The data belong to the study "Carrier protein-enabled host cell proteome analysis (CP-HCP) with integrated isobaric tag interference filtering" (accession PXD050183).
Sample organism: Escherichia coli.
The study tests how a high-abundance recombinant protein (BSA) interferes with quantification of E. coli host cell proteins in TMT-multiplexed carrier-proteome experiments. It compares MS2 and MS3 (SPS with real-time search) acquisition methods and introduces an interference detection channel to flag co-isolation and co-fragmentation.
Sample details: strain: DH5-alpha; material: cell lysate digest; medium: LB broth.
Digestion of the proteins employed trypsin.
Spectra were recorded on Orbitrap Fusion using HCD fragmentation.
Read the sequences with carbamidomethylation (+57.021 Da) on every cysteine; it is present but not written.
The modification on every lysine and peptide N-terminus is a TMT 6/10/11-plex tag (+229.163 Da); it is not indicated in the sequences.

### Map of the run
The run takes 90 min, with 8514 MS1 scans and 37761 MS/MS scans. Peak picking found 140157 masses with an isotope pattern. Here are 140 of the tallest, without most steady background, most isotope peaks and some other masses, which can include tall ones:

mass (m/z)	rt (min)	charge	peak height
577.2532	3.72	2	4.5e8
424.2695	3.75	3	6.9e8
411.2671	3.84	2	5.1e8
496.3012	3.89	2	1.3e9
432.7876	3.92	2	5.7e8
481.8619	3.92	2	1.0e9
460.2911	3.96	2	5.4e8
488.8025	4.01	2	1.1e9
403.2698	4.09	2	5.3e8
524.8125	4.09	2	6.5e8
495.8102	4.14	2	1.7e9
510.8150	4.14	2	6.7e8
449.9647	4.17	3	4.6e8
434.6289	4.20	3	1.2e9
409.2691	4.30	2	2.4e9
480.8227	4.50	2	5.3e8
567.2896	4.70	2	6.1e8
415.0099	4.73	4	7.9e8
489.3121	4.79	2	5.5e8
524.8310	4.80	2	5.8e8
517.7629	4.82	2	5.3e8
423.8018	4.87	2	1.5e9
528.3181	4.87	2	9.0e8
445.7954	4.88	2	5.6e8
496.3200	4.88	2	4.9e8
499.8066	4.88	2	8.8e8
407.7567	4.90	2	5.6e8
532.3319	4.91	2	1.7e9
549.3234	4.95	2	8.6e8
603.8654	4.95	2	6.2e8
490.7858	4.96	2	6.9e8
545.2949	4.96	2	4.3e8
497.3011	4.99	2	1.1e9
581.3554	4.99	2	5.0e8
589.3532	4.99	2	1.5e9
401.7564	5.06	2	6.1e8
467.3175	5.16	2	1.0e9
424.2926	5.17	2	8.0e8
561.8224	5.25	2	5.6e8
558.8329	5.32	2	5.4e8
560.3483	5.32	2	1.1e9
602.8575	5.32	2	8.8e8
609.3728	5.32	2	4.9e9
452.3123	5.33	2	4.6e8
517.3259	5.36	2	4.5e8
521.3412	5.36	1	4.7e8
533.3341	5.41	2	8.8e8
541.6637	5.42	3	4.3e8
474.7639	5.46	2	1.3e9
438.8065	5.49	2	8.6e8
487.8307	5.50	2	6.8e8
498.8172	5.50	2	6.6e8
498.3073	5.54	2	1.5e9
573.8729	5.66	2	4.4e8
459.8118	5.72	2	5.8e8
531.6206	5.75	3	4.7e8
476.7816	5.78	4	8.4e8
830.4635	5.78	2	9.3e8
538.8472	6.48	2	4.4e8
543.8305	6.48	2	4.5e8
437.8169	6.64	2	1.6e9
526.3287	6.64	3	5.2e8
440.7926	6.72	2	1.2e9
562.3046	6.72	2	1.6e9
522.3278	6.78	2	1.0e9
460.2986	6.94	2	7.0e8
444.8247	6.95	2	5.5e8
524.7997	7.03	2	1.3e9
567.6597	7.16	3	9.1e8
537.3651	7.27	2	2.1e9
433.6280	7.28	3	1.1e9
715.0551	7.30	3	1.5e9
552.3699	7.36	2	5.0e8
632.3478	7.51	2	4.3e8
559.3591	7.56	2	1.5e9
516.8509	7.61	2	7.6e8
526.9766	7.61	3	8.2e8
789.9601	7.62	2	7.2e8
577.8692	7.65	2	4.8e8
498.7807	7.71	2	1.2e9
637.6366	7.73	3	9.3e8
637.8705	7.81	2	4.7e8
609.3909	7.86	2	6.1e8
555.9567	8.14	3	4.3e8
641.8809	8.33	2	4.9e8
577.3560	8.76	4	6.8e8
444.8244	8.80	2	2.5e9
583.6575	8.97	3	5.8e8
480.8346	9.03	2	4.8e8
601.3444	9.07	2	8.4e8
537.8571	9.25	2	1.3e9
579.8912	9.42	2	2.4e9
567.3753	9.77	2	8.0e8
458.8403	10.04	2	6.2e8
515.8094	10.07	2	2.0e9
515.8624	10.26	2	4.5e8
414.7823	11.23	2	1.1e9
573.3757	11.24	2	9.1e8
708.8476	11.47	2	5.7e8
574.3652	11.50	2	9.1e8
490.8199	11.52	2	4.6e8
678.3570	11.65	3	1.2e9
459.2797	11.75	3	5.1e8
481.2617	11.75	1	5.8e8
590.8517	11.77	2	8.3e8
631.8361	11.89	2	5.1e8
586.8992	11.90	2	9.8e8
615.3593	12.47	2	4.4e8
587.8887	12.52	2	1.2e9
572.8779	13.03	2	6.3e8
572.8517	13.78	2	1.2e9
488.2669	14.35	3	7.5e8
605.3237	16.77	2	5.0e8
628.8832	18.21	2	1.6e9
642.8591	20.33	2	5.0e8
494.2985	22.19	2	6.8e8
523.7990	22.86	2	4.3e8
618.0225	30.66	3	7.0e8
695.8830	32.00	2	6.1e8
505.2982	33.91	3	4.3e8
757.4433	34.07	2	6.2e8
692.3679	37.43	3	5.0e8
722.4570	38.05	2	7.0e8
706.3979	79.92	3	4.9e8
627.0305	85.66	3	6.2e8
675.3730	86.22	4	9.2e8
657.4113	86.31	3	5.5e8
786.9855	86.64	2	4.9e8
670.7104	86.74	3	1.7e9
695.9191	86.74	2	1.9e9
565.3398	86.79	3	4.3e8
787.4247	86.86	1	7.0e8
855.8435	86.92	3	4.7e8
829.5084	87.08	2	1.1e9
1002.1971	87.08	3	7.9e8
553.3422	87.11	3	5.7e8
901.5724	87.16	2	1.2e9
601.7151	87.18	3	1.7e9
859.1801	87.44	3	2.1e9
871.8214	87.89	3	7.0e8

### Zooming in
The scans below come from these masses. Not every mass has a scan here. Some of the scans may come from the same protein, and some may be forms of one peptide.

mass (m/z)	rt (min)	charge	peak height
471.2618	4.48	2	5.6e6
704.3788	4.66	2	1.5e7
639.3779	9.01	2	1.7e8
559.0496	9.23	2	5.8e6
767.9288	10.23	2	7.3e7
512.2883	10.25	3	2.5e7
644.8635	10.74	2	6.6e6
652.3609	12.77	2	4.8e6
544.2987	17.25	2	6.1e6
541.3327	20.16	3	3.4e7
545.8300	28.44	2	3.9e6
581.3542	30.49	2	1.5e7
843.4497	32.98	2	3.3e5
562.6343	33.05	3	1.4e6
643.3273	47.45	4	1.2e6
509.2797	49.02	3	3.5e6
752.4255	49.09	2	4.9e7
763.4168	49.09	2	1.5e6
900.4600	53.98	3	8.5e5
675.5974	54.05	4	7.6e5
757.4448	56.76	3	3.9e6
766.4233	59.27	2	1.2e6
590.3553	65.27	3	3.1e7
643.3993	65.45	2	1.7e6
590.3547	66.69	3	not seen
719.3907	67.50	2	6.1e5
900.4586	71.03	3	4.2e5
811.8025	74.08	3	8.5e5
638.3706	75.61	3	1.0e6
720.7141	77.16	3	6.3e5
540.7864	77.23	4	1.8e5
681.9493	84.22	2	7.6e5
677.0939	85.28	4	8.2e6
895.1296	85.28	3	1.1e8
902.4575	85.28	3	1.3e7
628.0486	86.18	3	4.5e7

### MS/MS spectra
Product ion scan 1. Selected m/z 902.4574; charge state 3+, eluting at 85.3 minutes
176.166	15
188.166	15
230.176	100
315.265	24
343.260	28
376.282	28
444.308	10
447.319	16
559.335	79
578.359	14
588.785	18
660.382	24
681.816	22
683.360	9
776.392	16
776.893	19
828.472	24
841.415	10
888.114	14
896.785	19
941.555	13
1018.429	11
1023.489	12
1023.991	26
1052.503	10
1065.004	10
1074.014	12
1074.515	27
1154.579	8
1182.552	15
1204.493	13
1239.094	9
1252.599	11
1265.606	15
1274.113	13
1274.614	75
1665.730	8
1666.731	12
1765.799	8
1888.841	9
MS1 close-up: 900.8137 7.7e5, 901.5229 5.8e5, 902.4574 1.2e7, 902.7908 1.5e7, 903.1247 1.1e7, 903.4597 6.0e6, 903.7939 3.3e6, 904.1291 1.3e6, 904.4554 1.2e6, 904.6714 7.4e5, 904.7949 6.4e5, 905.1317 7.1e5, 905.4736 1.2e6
What each peak is:
376.28: y1 +K
447.32: y2 +A
578.36: y3 +M
588.79: y8^2
681.82: y10^2 +AD
1665.73: y13 +STD
1023.49: y17^2
1074.01: y18^2 +T
343.26: b1 +L
444.31: b2 +T
559.34: b3 +D
660.38: b4 +T
828.47: b6 +PA
941.56: b7 +I
1065.00: y18-18^2
315.27: a1
896.79: p-17^3
1023.99: y17^2 13C
1074.52: y18^2 13C
1666.73: y13 13C
Best candidate: LTDTPAIVSTDADEMSTQMAK, carrying a sodium ion in place of a proton (+21.982 Da) at an undetermined site
Confidence in the match: fairly confident, 90%
Close rivals: none

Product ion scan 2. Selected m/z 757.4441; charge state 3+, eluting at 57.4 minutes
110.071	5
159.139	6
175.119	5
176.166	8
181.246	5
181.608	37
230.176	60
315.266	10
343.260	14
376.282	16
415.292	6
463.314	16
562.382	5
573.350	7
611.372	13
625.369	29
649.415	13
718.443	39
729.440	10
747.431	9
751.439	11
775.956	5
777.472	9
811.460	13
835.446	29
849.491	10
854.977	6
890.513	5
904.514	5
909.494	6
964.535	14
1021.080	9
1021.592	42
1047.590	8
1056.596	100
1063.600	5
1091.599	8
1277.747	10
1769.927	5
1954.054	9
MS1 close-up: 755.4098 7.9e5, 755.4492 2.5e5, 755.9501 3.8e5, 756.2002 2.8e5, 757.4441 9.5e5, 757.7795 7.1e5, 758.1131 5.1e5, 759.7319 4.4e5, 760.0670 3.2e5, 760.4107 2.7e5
What each peak is:
376.28: y1 +K
463.31: y2 +S
562.38: y3 +V
649.42: y4 +S
777.47: y5 +Q
1021.59: y7 +PF
718.44: y9^2 +GK
775.96: y10^2 +D
849.49: y11^2 +F
964.54: y13^2 +TE
343.26: b1 +L
573.35: b3 +TE
835.45: b5 +FD
625.37: b7^2 +GK
747.43: b9^2 +PF
811.46: b10^2 +Q
854.98: b11^2 +S
904.51: b12^2 +V
315.27: a1
751.44: p-18^3
415.29: int(GK)
Best candidate: LTEFDGKPFQSVSK
Confidence in the match: confident, 99%
Close rivals: none

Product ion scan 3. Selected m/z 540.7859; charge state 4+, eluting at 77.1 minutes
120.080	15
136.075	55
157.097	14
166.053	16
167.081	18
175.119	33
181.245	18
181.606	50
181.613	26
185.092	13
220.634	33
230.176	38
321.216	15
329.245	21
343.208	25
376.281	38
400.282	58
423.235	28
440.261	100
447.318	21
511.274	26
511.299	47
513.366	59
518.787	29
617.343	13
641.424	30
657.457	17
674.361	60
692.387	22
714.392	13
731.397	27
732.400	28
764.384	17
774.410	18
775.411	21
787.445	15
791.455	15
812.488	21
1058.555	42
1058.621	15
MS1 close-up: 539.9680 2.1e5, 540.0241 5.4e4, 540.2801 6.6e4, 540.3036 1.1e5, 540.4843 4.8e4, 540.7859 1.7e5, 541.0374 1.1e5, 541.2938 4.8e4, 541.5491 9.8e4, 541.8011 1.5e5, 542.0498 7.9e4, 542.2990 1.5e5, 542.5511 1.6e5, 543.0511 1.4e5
What each peak is:
175.12: y1 +R
343.21: y3 +PA
440.26: y4 +P
220.63: y4^2
511.30: y5 +A
674.36: y6 +Y
787.45: y7 +L
400.28: b2 +VA
513.37: b3 +L
641.42: b4 +Q
812.49: b6 +GN
1058.56: b8 +MD
423.24: y4-17
157.10: int(PS-28)
167.08: int(PS-18)
185.09: int(PS)
136.08: Y immonium
Best candidate: VALQGNMDPSMLYAPPAR
Confidence in the match: confident, 99%
Close rivals: none

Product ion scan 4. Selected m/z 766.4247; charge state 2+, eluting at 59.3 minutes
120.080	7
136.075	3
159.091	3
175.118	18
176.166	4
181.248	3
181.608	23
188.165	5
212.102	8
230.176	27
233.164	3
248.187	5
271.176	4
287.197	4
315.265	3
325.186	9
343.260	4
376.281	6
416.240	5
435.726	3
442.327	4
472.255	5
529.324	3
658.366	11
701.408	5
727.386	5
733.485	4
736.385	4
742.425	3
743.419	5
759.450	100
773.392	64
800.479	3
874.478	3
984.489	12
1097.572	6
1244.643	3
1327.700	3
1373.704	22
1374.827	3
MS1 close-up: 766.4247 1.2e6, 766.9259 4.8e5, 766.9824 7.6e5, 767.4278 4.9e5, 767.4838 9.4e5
What each peak is:
175.12: y1 +R
759.45: y6
874.48: y7 +D
287.20: b1 +G
416.24: b2 +T[Formyl]
529.32: b3 +L
658.37: b4 +E
773.39: b5 +D
984.49: b7 +PN
1097.57: b8 +L
1244.64: b9 +F
271.18: y2-17
742.43: y6-17
212.10: int(PN)
325.19: int(PNL)
472.26: int(PNLF)
120.08: F immonium
Best candidate: GT[Formyl]LEDPNLFIR
Confidence in the match: fairly confident, 90%
Close rivals: none

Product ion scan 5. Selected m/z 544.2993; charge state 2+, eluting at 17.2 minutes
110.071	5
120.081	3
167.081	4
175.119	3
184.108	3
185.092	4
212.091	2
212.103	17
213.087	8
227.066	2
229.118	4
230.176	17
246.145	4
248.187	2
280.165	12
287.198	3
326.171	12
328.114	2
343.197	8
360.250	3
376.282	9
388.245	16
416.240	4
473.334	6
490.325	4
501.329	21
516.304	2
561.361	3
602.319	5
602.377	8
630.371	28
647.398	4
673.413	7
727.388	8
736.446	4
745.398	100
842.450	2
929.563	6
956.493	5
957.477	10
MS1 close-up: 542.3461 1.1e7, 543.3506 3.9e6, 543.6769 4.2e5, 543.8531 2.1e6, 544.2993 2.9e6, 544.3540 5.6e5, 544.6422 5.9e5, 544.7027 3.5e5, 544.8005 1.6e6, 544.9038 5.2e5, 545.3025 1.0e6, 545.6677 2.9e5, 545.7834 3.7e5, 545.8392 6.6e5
What each peak is:
246.15: y2 +NL
343.20: y3 +P
287.20: b1 +G
388.25: b2 +T
501.33: b3 +L
630.37: b4 +E
745.40: b5 +D
842.45: b6 +P
956.49: b7 +N
229.12: y2-17
326.17: y3-17
727.39: b5-18
360.25: a2
473.33: a3
602.38: a4
184.11: int(PN-28)
185.09: int(DP-28)
212.10: int(PN)
213.09: int(DP)
Best candidate: GTLEDPNL
Confidence in the match: confident, 99%
Close rivals: none

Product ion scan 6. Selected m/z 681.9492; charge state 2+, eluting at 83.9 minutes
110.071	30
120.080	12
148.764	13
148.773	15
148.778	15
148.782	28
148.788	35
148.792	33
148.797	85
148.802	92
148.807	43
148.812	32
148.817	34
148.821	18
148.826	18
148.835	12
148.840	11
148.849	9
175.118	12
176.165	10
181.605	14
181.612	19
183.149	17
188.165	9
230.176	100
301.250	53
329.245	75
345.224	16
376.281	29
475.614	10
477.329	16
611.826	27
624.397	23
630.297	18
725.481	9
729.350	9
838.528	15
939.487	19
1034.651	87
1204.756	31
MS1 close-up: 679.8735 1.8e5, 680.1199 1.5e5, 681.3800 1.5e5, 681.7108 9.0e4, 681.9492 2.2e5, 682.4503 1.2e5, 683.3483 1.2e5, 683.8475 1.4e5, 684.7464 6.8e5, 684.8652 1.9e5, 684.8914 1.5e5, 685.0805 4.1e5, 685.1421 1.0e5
What each peak is:
376.28: y1 +K
477.33: y2 +T
624.40: y3 +F
838.53: y5 +TL
1034.65: y7 +PV
329.25: b1 +V
301.25: a1
120.08: F immonium
Best candidate: VPVTLFTK
Confidence in the match: confident, 99%
Close rivals: none

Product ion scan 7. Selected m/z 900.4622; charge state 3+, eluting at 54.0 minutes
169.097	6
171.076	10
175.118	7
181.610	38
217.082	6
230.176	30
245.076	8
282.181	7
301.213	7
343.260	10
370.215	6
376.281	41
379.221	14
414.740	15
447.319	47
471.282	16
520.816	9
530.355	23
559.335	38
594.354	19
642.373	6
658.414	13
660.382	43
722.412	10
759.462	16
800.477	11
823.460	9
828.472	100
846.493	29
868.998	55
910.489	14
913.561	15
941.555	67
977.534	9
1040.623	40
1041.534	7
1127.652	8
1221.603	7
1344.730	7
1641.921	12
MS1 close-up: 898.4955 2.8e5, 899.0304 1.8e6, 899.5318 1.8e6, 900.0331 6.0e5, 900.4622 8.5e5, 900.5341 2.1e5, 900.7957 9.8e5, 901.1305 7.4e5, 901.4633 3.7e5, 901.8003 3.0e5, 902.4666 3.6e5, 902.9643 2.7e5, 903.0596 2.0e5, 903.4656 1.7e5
Relative to scan 1, the neutral mass is about 5.99 Da lighter. Shared peaks include scan 1's b1, b3, b4, b6, b7, y1 and y2.
What each peak is:
376.28: y1 +K
447.32: y2 +A
594.35: y3 +M[Oxidation]
722.41: y4 +Q
823.46: y5 +T
910.49: y6 +S
1041.53: y7 +M
343.26: b1 +L
559.34: b3 +TD
660.38: b4 +T
828.47: b6 +PA
941.56: b7 +I
1040.62: b8 +V
1127.65: b9 +S
530.36: y3-64
658.41: y4-64
759.46: y5-64
846.49: y6-64
977.53: y7-64
1221.60: y9-64
642.37: b4-18
800.48: a6
913.56: a7
169.10: int(PA)
217.08: int(TD)
245.08: int(DE)
282.18: int(PAI)
Best candidate: LTDTPAIVSTDADEMSTQM[Oxidation]AK
Confidence in the match: confident, 99%
Close rivals: none

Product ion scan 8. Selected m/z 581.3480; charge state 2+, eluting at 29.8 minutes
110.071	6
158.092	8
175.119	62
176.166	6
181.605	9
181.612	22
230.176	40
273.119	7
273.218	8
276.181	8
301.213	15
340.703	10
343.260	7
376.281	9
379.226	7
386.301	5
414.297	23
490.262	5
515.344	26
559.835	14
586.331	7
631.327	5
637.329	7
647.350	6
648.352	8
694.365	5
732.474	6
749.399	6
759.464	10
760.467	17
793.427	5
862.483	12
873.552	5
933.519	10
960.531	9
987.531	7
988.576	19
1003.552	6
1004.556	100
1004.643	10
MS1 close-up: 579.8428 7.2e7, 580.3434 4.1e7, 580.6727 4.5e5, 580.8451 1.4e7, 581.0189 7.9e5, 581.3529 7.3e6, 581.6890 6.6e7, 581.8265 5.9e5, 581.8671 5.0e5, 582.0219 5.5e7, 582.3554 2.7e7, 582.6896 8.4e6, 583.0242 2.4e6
What each peak is:
175.12: y1 +R
647.35: y5
301.21: b1 +A
414.30: b2 +L
515.34: b3 +T
759.46: b5 +PF
158.09: y1-17
273.12: y2-17
273.22: a1
386.30: a2
Best candidate: ALTPFIDR
Confidence in the match: confident, 98%
Close rivals: none

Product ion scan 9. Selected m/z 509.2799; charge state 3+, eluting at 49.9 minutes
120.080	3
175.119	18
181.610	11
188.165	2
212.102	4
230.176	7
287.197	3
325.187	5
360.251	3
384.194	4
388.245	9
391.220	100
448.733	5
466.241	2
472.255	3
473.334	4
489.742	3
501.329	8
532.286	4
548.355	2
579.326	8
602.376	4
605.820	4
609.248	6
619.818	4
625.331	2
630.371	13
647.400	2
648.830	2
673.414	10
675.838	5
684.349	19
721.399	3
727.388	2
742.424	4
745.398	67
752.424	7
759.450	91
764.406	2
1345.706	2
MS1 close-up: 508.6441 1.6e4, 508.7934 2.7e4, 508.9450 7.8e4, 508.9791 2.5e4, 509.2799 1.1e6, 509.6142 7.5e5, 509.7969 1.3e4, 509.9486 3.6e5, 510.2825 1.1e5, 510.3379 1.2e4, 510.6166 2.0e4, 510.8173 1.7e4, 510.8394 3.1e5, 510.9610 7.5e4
What each peak is:
175.12: y1 +R
548.36: y4 +LFI
759.45: y6 +PN
448.73: y7^2 +D[Cation:Na]
630.37: b4
742.42: y6-17
325.19: int(PNL)
472.26: int(PNLF)
120.08: F immonium
Best candidate: GTLEDPNLFIR, carrying a sodium ion in place of a proton (+21.982 Da) at an undetermined site
Confidence in the match: fairly confident, 90%
Close rivals: none

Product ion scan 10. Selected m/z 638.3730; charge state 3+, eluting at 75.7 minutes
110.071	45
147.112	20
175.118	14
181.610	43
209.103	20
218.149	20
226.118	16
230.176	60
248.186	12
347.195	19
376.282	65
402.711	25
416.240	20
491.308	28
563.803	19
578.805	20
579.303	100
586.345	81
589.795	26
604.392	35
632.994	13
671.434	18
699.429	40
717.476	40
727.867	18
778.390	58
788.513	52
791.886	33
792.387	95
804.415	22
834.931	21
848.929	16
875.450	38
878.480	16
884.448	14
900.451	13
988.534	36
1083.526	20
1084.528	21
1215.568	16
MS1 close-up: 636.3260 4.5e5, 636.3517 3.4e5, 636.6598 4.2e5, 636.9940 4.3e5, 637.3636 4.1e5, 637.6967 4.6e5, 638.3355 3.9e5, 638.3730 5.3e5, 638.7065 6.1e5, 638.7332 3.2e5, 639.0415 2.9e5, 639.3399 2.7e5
What each peak is:
376.28: y1 +K
491.31: y2 +D
604.39: y3 +L
717.48: y4 +L
788.51: y5 +A
579.30: b3 +YAD
804.42: b5 +PQ
875.45: b6 +A
988.53: b7 +L
110.07: H immonium
Best candidate: YADPQALHALLDK
Confidence in the match: confident, 99%
Close rivals: none

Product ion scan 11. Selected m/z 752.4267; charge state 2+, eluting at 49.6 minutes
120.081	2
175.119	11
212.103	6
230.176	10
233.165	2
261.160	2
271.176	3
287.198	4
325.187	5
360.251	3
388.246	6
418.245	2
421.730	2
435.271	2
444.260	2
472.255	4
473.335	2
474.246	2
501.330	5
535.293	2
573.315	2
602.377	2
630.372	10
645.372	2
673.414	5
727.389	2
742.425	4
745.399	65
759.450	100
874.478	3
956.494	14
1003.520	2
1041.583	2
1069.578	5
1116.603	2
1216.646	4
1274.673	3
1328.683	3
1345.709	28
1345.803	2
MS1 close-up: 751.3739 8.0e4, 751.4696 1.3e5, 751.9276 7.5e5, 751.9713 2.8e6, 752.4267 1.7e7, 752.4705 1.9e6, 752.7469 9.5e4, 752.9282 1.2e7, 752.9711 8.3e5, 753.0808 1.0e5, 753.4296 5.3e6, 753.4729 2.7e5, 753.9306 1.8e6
Compared with scan 9, this peptide measures about 21.98 Da lighter. The peaks in common include that scan's b4, y1 and y6.
What each peak is:
175.12: y1 +R
435.27: y3 +FI
759.45: y6 +PNL
874.48: y7 +D
1003.52: y8 +E
1116.60: y9 +L
388.25: b2 +GT
501.33: b3 +L
630.37: b4 +E
745.40: b5 +D
956.49: b7 +PN
1069.58: b8 +L
1216.65: b9 +F
271.18: y2-17
418.25: y3-17
645.37: y5-17
742.43: y6-17
727.39: b5-18
360.25: a2
473.34: a3
602.38: a4
1041.58: a8
212.10: int(PN)
233.17: int(LF-28)
261.16: int(LF)
325.19: int(PNL)
472.26: int(PNLF)
120.08: F immonium
Best candidate: GTLEDPNLFIR
Confidence in the match: confident, 99%
Close rivals: none

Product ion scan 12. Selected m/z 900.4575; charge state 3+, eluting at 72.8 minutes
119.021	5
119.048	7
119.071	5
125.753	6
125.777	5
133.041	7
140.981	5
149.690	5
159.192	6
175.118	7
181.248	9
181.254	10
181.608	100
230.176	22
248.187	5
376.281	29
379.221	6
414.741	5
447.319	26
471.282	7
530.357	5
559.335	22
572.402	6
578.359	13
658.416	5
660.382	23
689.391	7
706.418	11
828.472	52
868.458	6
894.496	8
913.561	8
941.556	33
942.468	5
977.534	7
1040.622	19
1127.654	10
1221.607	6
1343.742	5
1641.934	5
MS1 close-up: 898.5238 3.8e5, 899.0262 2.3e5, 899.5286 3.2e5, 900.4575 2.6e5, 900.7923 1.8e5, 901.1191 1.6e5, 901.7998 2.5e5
Same precursor as scan 7, but 19 min later. A modification may sit on another residue here, which would move the fragments between the two sites. Recurring here: scan 7's b3, b4, b6, b7, b8, b9, y1 and y2.
What each peak is:
376.28: y1 +K
447.32: y2 +A
578.36: y3 +M
706.42: y4 +Q
894.50: y6 +ST
559.34: b3 +LTD
660.38: b4 +T
828.47: b6 +PA
941.56: b7 +I
1040.62: b8 +V
1127.65: b9 +S
1343.74: b11 +TD
689.39: y4-17
977.53: y7-64
1221.61: y9-64
913.56: a7
Best candidate: LTDTPAIVSTDADEM[Oxidation]STQMAK
Confidence in the match: confident, 99%
Close rivals: none

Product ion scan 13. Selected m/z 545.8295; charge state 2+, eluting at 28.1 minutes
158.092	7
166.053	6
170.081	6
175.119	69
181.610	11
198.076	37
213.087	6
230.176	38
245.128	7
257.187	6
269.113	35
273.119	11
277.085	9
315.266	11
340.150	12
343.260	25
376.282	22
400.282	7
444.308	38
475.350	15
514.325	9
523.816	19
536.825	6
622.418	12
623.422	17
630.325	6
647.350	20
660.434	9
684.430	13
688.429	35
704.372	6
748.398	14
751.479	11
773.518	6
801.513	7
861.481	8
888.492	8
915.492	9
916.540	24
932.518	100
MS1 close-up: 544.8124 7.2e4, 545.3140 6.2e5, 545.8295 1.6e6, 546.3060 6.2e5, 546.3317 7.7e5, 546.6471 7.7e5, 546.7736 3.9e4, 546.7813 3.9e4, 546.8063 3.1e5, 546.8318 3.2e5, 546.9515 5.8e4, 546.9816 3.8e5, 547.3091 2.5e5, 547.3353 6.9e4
Compared with scan 8, this peptide measures about 71.04 Da lighter. Shared peaks include scan 8's y1 and y5. Moved by the same mass: scan 8's b2 to 343.26 (b1 here), b3 to 444.31 (b2 here), b5 to 688.43 (b4 here).
What each peak is:
175.12: y1 +R
647.35: y5
748.40: y6 +T
343.26: b1 +L
444.31: b2 +T
688.43: b4 +PF
801.51: b5 +I
916.54: b6 +D
158.09: y1-17
273.12: y2-17
630.33: y5-17
315.27: a1
660.43: a4
773.52: a5
536.83: p-18^2
Best candidate: LTPFIDR
Confidence in the match: confident, 98%
Close rivals: none

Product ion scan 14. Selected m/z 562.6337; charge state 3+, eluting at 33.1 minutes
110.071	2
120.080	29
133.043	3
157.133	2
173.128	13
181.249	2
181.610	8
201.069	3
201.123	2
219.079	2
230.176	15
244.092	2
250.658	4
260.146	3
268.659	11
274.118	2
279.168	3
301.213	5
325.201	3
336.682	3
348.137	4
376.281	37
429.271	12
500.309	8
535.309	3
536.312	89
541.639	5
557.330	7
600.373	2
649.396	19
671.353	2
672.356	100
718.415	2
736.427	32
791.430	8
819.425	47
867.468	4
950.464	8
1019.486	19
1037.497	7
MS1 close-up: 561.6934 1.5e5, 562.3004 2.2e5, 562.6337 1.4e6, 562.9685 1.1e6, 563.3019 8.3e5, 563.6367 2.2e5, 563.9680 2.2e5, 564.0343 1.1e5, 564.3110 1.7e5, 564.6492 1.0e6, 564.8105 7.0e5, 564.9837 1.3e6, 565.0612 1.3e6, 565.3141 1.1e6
What each peak is:
376.28: y1 +K
536.31: y2 +C
268.66: y2^2
649.40: y3 +L
325.20: y3^2
736.43: y4 +S
867.47: y5 +M
301.21: b1 +A
429.27: b2 +Q
500.31: b3 +A
557.33: b4 +G
672.36: b5 +D
819.43: b6 +F
950.46: b7 +M
1037.50: b8 +S
260.15: y2-17^2
718.42: y4-18
1019.49: b8-18
791.43: a6
173.13: int(SL-28)
201.12: int(SL)
244.09: int(AGD)
120.08: F immonium
133.04: C(cam) immonium
Best candidate: AQAGDFMSLCK
Confidence in the match: confident, 99%
Close rivals: none

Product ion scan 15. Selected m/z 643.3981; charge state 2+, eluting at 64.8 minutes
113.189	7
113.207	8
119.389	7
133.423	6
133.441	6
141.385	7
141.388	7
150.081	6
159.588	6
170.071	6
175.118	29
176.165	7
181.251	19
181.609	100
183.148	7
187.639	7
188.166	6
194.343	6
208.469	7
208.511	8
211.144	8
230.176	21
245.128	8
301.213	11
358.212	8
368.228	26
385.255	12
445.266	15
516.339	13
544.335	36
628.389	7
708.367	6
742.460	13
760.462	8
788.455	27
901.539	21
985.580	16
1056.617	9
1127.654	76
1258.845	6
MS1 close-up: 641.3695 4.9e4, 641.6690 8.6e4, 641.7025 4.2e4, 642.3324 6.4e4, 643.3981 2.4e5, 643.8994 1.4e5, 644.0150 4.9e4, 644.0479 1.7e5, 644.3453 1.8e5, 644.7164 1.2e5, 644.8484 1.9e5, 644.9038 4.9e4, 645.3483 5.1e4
What each peak is:
175.12: y1 +R
385.26: y3 +PL
742.46: y6 +PFI
985.58: y9 +SGV
301.21: b1 +A
445.27: b3 +SG
544.34: b4 +V
788.46: b6 +PF
901.54: b7 +I
368.23: y3-17
628.39: y5-17
516.34: a4
760.46: a6
358.21: int(PFI)
Best candidate: ASGVPFIPLR
Confidence in the match: confident, 99%
Close rivals: none

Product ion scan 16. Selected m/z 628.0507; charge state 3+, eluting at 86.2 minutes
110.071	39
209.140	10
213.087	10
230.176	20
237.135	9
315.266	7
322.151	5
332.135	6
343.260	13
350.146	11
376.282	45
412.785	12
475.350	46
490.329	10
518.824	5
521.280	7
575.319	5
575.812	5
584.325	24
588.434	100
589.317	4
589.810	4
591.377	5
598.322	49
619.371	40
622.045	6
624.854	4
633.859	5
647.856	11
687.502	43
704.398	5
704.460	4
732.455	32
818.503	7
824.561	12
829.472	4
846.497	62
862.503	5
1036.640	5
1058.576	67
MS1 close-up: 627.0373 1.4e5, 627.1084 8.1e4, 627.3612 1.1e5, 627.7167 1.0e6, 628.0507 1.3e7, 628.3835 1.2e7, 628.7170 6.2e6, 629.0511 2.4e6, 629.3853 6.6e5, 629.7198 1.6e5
What each peak is:
376.28: y1 +K
475.35: y2 +V
588.43: y3 +L
687.50: y4 +V
824.56: y5 +H
412.79: y5^2
1036.64: y7 +PD
518.82: y7^2
343.26: b1 +I
490.33: b2 +F
619.37: b3 +E
732.46: b4 +L
846.50: b5 +N
1058.58: b7 +PD
598.32: b8^2 +H
647.86: b9^2 +V
704.40: b10^2 +L
829.47: b5-17
589.32: b8-18^2
589.81: b8-17^2
315.27: a1
591.38: a3
704.46: a4
818.50: a5
622.05: p-18^3
209.14: int(HV-28)
213.09: int(PD)
237.14: int(HV)
350.15: int(PDH)
110.07: H immonium
Best candidate: IFELNPDHVLVK
Confidence in the match: confident, 99%
Close rivals: none

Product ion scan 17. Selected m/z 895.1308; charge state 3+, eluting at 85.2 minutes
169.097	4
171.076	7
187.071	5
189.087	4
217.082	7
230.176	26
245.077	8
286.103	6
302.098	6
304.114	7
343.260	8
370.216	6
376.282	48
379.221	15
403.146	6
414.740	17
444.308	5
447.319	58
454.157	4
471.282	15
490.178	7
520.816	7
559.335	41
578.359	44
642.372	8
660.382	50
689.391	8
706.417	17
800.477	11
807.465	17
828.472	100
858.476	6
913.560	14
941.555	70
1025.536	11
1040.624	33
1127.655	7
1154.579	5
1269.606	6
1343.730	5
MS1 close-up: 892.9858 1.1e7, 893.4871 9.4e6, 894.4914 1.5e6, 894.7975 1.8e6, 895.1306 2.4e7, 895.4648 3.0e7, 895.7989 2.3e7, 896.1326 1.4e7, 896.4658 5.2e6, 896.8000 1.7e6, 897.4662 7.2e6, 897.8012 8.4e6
Against scan 12, this peptide measures about 15.98 Da lighter. Shared peaks include that scan's b7, b8, b9, b11, y1, y2, y3 and y4.
What each peak is:
376.28: y1 +K
447.32: y2 +A
578.36: y3 +M
706.42: y4 +Q
807.47: y5 +T
1025.54: y7 +MS
1154.58: y8 +E
1269.61: y9 +D
343.26: b1 +L
444.31: b2 +T
559.34: b3 +D
660.38: b4 +T
828.47: b6 +PA
941.56: b7 +I
1040.62: b8 +V
1127.66: b9 +S
1343.73: b11 +TD
689.39: y4-17
642.37: b4-18
800.48: a6
913.56: a7
169.10: int(PA)
171.08: int(ST-18)
187.07: int(DA)
189.09: int(ST)
217.08: int(TD)
245.08: int(DE)
286.10: int(STD-18)
302.10: int(DAD)
304.11: int(STD)
403.15: int(TDAD)
Best candidate: LTDTPAIVSTDADEMSTQMAK
Confidence in the match: confident, 99%
Close rivals: none

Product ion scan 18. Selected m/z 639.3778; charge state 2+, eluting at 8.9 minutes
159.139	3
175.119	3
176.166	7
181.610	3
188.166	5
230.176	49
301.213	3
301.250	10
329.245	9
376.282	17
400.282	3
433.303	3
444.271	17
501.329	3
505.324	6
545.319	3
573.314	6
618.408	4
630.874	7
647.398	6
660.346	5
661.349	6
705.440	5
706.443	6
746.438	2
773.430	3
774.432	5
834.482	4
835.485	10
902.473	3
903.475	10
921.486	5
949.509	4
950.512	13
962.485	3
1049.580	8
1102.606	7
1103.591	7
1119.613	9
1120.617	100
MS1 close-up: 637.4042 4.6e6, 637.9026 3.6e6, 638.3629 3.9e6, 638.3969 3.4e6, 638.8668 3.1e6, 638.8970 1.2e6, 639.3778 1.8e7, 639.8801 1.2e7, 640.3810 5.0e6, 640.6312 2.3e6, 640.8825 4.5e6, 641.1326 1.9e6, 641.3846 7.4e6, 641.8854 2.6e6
What each peak is:
376.28: y1 +K
505.32: y2 +E
618.41: y3 +L
705.44: y4 +S
834.48: y5 +E
949.51: y6 +D
329.25: b1 +V
444.27: b2 +D
573.31: b3 +E
660.35: b4 +S
773.43: b5 +L
902.47: b6 +E
301.25: a1
545.32: a3
630.87: p-17^2
Best candidate: VDESLEK
Confidence in the match: confident, 99%
Close rivals: none

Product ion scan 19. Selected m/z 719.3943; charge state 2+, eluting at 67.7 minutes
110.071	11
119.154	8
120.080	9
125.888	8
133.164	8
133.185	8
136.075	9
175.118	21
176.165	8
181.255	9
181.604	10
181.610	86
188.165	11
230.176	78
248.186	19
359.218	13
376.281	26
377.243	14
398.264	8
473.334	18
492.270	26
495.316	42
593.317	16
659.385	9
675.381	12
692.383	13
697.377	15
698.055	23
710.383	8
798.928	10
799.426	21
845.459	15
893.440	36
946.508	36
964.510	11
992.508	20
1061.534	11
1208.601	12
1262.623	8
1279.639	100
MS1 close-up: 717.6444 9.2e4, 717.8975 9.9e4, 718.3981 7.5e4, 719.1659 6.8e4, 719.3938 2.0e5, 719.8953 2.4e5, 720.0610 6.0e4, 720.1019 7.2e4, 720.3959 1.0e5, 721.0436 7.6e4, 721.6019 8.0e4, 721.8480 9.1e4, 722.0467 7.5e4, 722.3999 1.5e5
What each peak is:
175.12: y1 +R
659.39: y7
845.46: y8 +W
946.51: y9 +T
1061.53: y10 +D
377.24: b1 +F
492.27: b2 +D
593.32: b3 +T
893.44: b6 +WGG
992.51: b7 +V
964.51: a7
710.38: p-18^2
120.08: F immonium
Best candidate: FDTWGGVLTGR
Confidence in the match: confident, 99%
Close rivals: none

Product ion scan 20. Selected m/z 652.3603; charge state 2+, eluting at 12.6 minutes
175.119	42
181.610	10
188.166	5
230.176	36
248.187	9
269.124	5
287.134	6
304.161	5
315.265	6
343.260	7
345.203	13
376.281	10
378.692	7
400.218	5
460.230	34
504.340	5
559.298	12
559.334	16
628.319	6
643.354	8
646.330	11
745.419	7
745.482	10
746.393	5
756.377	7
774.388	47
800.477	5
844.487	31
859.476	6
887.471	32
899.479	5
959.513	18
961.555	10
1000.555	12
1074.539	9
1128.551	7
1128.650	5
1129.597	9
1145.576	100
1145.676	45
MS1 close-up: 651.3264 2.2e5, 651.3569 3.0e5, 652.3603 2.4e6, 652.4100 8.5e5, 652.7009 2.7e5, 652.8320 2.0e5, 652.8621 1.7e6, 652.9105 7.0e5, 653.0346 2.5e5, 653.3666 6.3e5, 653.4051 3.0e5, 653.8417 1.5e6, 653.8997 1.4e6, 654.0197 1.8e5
What each peak is:
175.12: y1 +R
304.16: y2 +E
745.42: y6
844.49: y7 +V
959.51: y8 +D
345.20: b1 +D
460.23: b2 +D
559.30: b3 +V
646.33: b4 +S
774.39: b5 +Q
887.47: b6 +I
1000.56: b7 +I
1129.60: b8 +E
287.13: y2-17
400.22: y3-17
628.32: b4-18
756.38: b5-18
746.39: a5
859.48: a6
643.35: p-18^2
Best candidate: DDVSQIIER
Confidence in the match: confident, 99%
Close rivals: none

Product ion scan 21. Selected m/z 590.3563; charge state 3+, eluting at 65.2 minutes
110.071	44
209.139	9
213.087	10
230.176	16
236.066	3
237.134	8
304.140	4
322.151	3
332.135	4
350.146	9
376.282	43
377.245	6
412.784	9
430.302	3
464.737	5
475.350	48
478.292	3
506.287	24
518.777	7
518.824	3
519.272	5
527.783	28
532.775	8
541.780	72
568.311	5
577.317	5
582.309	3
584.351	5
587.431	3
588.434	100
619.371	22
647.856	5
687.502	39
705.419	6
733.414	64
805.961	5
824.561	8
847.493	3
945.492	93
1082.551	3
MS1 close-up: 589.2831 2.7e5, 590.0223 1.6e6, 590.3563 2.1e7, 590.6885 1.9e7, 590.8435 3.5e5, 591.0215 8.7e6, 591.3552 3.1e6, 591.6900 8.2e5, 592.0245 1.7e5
Relative to scan 16, the neutral mass is about 113.08 Da lighter. The peaks in common include that scan's y1, y2, y3, y4, y5, y5^2 and y7^2. Moved by the same mass: that scan's b2 to 377.25 (b1 here), b3 to 506.29 (b2 here), b4 to 619.37 (b3 here), b5 to 733.41 (b4 here), b7 to 945.49 (b6 here).
What each peak is:
376.28: y1 +K
475.35: y2 +V
588.43: y3 +L
687.50: y4 +V
824.56: y5 +H
412.78: y5^2
518.82: y7^2 +PD
377.25: b1 +F
506.29: b2 +E
619.37: b3 +L
733.41: b4 +N
945.49: b6 +PD
1082.55: b7 +H
541.78: b7^2
647.86: b9^2 +VL
532.78: b7-18^2
582.31: b8-18^2
478.29: a2
705.42: a4
584.35: p-18^3
209.14: int(HV-28)
213.09: int(PD)
237.13: int(HV)
350.15: int(PDH)
110.07: H immonium
Best candidate: FELNPDHVLVK
Confidence in the match: confident, 99%
Close rivals: none

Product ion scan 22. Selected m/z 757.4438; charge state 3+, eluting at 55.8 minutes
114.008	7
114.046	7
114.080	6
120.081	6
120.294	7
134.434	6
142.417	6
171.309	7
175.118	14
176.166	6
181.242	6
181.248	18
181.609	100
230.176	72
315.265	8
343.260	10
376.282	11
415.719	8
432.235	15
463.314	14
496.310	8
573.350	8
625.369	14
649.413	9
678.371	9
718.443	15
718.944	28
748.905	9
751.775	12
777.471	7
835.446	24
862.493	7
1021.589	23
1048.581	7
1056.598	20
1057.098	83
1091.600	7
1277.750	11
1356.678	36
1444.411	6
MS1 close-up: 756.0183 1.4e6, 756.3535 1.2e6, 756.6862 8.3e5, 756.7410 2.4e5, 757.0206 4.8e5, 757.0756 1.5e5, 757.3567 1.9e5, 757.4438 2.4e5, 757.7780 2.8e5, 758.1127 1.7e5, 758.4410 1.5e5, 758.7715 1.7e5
Same precursor as scan 2, but 2 min earlier. The peaks in common include scan 2's b5, b7^2, y1, y2, y4, y5, y7 and y9^2.
What each peak is:
376.28: y1 +K
463.31: y2 +S
649.41: y4 +SV
777.47: y5 +Q
1021.59: y7 +PF
718.44: y9^2 +GK
343.26: b1 +L
573.35: b3 +TE
835.45: b5 +FD
625.37: b7^2 +GK
315.27: a1
751.78: p-17^3
120.08: F immonium
Best candidate: LTEFDGKPFQSVSK
Confidence in the match: confident, 99%
Close rivals: none

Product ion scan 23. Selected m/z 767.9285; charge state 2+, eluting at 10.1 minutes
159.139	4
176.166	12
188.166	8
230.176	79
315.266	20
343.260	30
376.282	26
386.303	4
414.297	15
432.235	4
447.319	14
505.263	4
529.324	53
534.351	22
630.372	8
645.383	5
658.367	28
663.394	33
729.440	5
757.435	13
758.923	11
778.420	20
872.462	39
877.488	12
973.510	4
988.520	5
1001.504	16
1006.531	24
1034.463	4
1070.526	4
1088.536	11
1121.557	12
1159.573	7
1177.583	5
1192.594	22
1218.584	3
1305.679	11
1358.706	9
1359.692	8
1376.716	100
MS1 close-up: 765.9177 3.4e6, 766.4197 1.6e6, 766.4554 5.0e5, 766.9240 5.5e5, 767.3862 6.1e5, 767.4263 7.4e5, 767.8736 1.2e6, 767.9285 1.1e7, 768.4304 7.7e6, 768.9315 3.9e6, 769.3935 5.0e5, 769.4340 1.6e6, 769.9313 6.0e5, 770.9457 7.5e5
What each peak is:
376.28: y1 +K
447.32: y2 +A
534.35: y3 +S
663.39: y4 +E
778.42: y5 +D
877.49: y6 +V
1006.53: y7 +E
1121.56: y8 +D
1192.59: y9 +A
343.26: b1 +L
414.30: b2 +A
529.32: b3 +D
658.37: b4 +E
757.44: b5 +V
872.46: b6 +D
1001.50: b7 +E
1088.54: b8 +S
1159.57: b9 +A
645.38: y4-18
988.52: y7-18
1070.53: b8-18
315.27: a1
386.30: a2
630.37: a4
729.44: a5
973.51: a7
758.92: p-18^2
Best candidate: LADEVDESAK
Confidence in the match: confident, 99%
Close rivals: none

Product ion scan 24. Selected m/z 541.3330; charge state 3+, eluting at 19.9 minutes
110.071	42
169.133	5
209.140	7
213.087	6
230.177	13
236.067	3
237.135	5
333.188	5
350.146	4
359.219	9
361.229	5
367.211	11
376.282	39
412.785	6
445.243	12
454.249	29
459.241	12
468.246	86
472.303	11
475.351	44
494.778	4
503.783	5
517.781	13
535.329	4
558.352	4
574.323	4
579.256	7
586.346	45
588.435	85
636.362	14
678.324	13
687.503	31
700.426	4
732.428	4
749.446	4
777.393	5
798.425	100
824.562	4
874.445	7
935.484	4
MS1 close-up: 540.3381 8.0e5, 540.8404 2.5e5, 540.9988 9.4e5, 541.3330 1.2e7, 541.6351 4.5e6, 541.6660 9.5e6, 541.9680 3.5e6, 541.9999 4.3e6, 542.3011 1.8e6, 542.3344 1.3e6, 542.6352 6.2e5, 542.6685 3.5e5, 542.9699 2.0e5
Compared with scan 21, the neutral mass is about 147.07 Da lighter. Recurring here: scan 21's y1, y2, y3, y4, y5 and y5^2. Moved by the same mass: scan 21's b2 to 359.22 (b1 here), b3 to 472.30 (b2 here), b4 to 586.35 (b3 here), b6 to 798.43 (b5 here), b7 to 935.48 (b6 here).
What each peak is:
376.28: y1 +K
475.35: y2 +V
588.44: y3 +L
687.50: y4 +V
824.56: y5 +H
412.79: y5^2
359.22: b1 +E
472.30: b2 +L
586.35: b3 +N
798.43: b5 +PD
935.48: b6 +H
468.25: b6^2
517.78: b7^2 +V
574.32: b8^2 +L
459.24: b6-18^2
558.35: a3
535.33: p-18^3
209.14: int(HV-28)
213.09: int(PD)
237.14: int(HV)
350.15: int(PDH)
110.07: H immonium
Best candidate: ELNPDHVLVK
Confidence in the match: confident, 99%
Close rivals: none

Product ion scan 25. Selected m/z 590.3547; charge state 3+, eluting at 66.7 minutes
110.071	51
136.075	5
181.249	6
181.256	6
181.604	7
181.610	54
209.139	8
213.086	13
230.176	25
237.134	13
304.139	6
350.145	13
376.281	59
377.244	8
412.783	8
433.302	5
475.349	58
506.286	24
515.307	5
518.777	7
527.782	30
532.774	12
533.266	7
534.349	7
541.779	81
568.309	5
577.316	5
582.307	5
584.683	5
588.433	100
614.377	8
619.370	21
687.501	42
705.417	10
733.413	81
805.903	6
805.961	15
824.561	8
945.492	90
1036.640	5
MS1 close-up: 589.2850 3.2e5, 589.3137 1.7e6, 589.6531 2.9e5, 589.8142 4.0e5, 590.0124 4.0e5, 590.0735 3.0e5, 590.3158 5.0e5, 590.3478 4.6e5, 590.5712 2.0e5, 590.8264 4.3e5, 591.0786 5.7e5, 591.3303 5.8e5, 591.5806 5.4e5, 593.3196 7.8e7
Same precursor as scan 21, but 2 min later. Recurring here: scan 21's b6, b7^2, y1, y2, y3, y4, y5 and y5^2.
What each peak is:
376.28: y1 +K
475.35: y2 +V
588.43: y3 +L
687.50: y4 +V
824.56: y5 +H
412.78: y5^2
1036.64: y7 +PD
377.24: b1 +F
506.29: b2 +E
619.37: b3 +L
733.41: b4 +N
945.49: b6 +PD
541.78: b7^2 +H
532.77: b7-18^2
533.27: b7-17^2
582.31: b8-18^2
705.42: a4
584.68: p-17^3
209.14: int(HV-28)
213.09: int(PD)
237.13: int(HV)
110.07: H immonium
Best candidate: FELNPDHVLVK
Confidence in the match: confident, 99%
Close rivals: none

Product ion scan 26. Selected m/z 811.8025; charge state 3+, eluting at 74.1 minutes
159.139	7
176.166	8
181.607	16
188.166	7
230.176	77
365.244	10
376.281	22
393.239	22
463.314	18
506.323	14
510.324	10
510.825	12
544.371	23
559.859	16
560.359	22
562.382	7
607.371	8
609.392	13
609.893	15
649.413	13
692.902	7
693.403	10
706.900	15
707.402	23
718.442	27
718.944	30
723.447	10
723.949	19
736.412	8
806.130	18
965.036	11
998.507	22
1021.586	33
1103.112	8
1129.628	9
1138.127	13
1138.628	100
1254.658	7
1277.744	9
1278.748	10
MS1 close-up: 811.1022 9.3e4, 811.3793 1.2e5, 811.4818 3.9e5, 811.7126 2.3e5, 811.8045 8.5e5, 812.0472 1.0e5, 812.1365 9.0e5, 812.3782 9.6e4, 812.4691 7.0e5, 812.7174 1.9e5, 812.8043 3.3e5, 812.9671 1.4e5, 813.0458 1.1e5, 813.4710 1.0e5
Compared with scan 2, this peptide measures about 163.08 Da heavier. Shared peaks include scan 2's y1, y2, y3, y4, y7 and y9^2. Shifted by that mass, divided by the ion's charge: scan 2's b1 to 506.32 (b2 here), b3 to 736.41 (b4 here), b5 to 998.51 (b6 here), b7^2 to 706.90 (b8^2 here).
What each peak is:
376.28: y1 +K
463.31: y2 +S
562.38: y3 +V
649.41: y4 +S
1021.59: y7 +PFQ
718.44: y9^2 +GK
393.24: b1 +Y
506.32: b2 +L
607.37: b3 +T
736.41: b4 +E
998.51: b6 +FD
706.90: b8^2 +GK
544.37: y3-18
365.24: a1
806.13: p-17^3
707.40: b8^2 13C
718.94: y9^2 13C
Best candidate: YLTEFDGKPFQSVSK
Confidence in the match: confident, 99%
Close rivals: none

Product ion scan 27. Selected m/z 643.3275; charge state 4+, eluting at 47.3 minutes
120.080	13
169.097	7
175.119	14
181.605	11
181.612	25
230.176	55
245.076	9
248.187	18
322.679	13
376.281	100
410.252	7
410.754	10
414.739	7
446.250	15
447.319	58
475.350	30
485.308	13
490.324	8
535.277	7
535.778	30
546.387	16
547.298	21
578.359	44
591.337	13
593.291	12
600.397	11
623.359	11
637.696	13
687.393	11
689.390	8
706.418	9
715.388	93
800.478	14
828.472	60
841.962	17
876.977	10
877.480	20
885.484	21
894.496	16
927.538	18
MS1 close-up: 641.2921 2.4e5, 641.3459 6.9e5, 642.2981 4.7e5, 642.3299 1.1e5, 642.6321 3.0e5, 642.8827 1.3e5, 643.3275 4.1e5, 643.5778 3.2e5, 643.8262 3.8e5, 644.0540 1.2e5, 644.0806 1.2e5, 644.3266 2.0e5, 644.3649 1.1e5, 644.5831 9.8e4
Relative to scan 17, this peptide measures about 113.09 Da lighter. Shared peaks include that scan's y1, y2, y3 and y4. Shifted by that mass: that scan's b3 to 446.25 (b2 here), b4 to 547.30 (b3 here), b6 to 715.39 (b5 here), b7 to 828.47 (b6 here), b8 to 927.54 (b7 here).
What each peak is:
376.28: y1 +K
447.32: y2 +A
578.36: y3 +M
706.42: y4 +Q
894.50: y6 +ST
446.25: b2 +TD
547.30: b3 +T
715.39: b5 +PA
828.47: b6 +I
927.54: b7 +V
689.39: y4-17
877.48: y6-17
687.39: a5
800.48: a6
169.10: int(PA)
Best candidate: TDTPAIVSTDADEMSTQMAK
Confidence in the match: confident, 99%
Close rivals: none

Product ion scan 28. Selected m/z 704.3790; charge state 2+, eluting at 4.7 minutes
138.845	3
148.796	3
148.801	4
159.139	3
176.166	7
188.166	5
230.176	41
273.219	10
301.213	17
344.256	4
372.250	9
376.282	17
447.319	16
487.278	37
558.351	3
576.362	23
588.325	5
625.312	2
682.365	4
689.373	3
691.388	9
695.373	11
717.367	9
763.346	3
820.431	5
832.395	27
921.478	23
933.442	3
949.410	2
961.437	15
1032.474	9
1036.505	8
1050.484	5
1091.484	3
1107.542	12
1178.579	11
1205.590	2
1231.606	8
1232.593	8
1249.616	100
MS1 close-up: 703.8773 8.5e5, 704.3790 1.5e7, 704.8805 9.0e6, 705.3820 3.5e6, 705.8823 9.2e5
What each peak is:
376.28: y1 +K
447.32: y2 +A
576.36: y3 +E
691.39: y4 +D
820.43: y5 +E
921.48: y6 +T
1036.51: y7 +D
1107.54: y8 +A
301.21: b1 +A
372.25: b2 +A
487.28: b3 +D
588.33: b4 +T
717.37: b5 +E
832.40: b6 +D
961.44: b7 +E
1032.47: b8 +A
558.35: y3-18
273.22: a1
344.26: a2
689.37: a5
933.44: a7
695.37: p-18^2
Best candidate: AADTEDEAK
Confidence in the match: confident, 99%
Close rivals: none

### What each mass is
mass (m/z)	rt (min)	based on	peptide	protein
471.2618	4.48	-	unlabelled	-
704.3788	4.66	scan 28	AADTEDEAK	htpG
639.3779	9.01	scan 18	VDESLEK	htpG
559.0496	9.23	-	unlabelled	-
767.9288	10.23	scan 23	LADEVDESAK	htpG
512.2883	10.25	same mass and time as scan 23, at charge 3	LADEVDESAK	htpG
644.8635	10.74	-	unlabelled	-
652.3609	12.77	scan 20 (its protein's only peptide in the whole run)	DDVSQIIER	ygdR (rests on one peptide)
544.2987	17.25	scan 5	GTLEDPNL	htpG
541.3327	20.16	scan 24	ELNPDHVLVK	htpG
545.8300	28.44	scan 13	LTPFIDR	htpG
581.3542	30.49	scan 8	ALTPFIDR	htpG
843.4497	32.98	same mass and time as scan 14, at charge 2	AQAGDFMSLCK	hemE
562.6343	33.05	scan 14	AQAGDFMSLCK	hemE
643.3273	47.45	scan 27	TDTPAIVSTDADEMSTQMAK	htpG
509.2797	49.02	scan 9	GTLEDPNLFIR with a sodium ion in place of a proton (+21.982 Da) (unlocalised)	htpG
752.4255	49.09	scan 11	GTLEDPNLFIR	htpG
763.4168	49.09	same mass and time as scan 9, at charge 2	GTLEDPNLFIR, carrying a sodium ion in place of a proton (+21.982 Da) at an undetermined site	htpG
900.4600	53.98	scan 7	LTDTPAIVSTDADEMSTQM[Oxidation]AK	htpG
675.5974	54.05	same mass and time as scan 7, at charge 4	LTDTPAIVSTDADEMSTQM[Oxidation]AK	htpG
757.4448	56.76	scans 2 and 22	LTEFDGKPFQSVSK	htpG
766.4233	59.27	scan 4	GT[Formyl]LEDPNLFIR	htpG
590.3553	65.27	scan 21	FELNPDHVLVK	htpG
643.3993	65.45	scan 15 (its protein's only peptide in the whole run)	ASGVPFIPLR	mtfA (rests on one peptide)
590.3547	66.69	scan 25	FELNPDHVLVK	htpG
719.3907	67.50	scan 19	FDTWGGVLTGR	hemE
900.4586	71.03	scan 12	LTDTPAIVSTDADEM[Oxidation]STQMAK	htpG
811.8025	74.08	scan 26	YLTEFDGKPFQSVSK	htpG
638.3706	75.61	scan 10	YADPQALHALLDK	hemE
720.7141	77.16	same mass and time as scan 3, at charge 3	VALQGNMDPSMLYAPPAR	hemE
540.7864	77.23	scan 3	VALQGNMDPSMLYAPPAR	hemE
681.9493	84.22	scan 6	VPVTLFTK	hemE
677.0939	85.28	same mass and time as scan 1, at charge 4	LTDTPAIVSTDADEMSTQMAK + a sodium ion in place of a proton (+21.982 Da) (site open)	htpG
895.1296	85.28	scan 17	LTDTPAIVSTDADEMSTQMAK	htpG
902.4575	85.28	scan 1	LTDTPAIVSTDADEMSTQMAK and a sodium ion in place of a proton (+21.982 Da), position not fixed by the fragments	htpG
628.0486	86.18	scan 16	IFELNPDHVLVK	htpG

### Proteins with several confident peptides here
- Scans 1, 2, 4, 5, 7, 8, 9, 11, 12, 13, 16, 17, 18, 21, 22, 23, 24, 25, 26, 27 and 28: 14 peptides of Chaperone protein HtpG (htpG, P0A6Z5). These scans cover residues 471-502, 507-514, 532-552, 567-578, 580-588 and 606-616 of its 624 residues.
- Scans 3, 6, 10, 14 and 19: 5 peptides of Uroporphyrinogen decarboxylase (hemE, Q8X6X5). These scans cover residues 41-51, 172-184, 207-217, 243-250 and 286-303 of its 354 residues.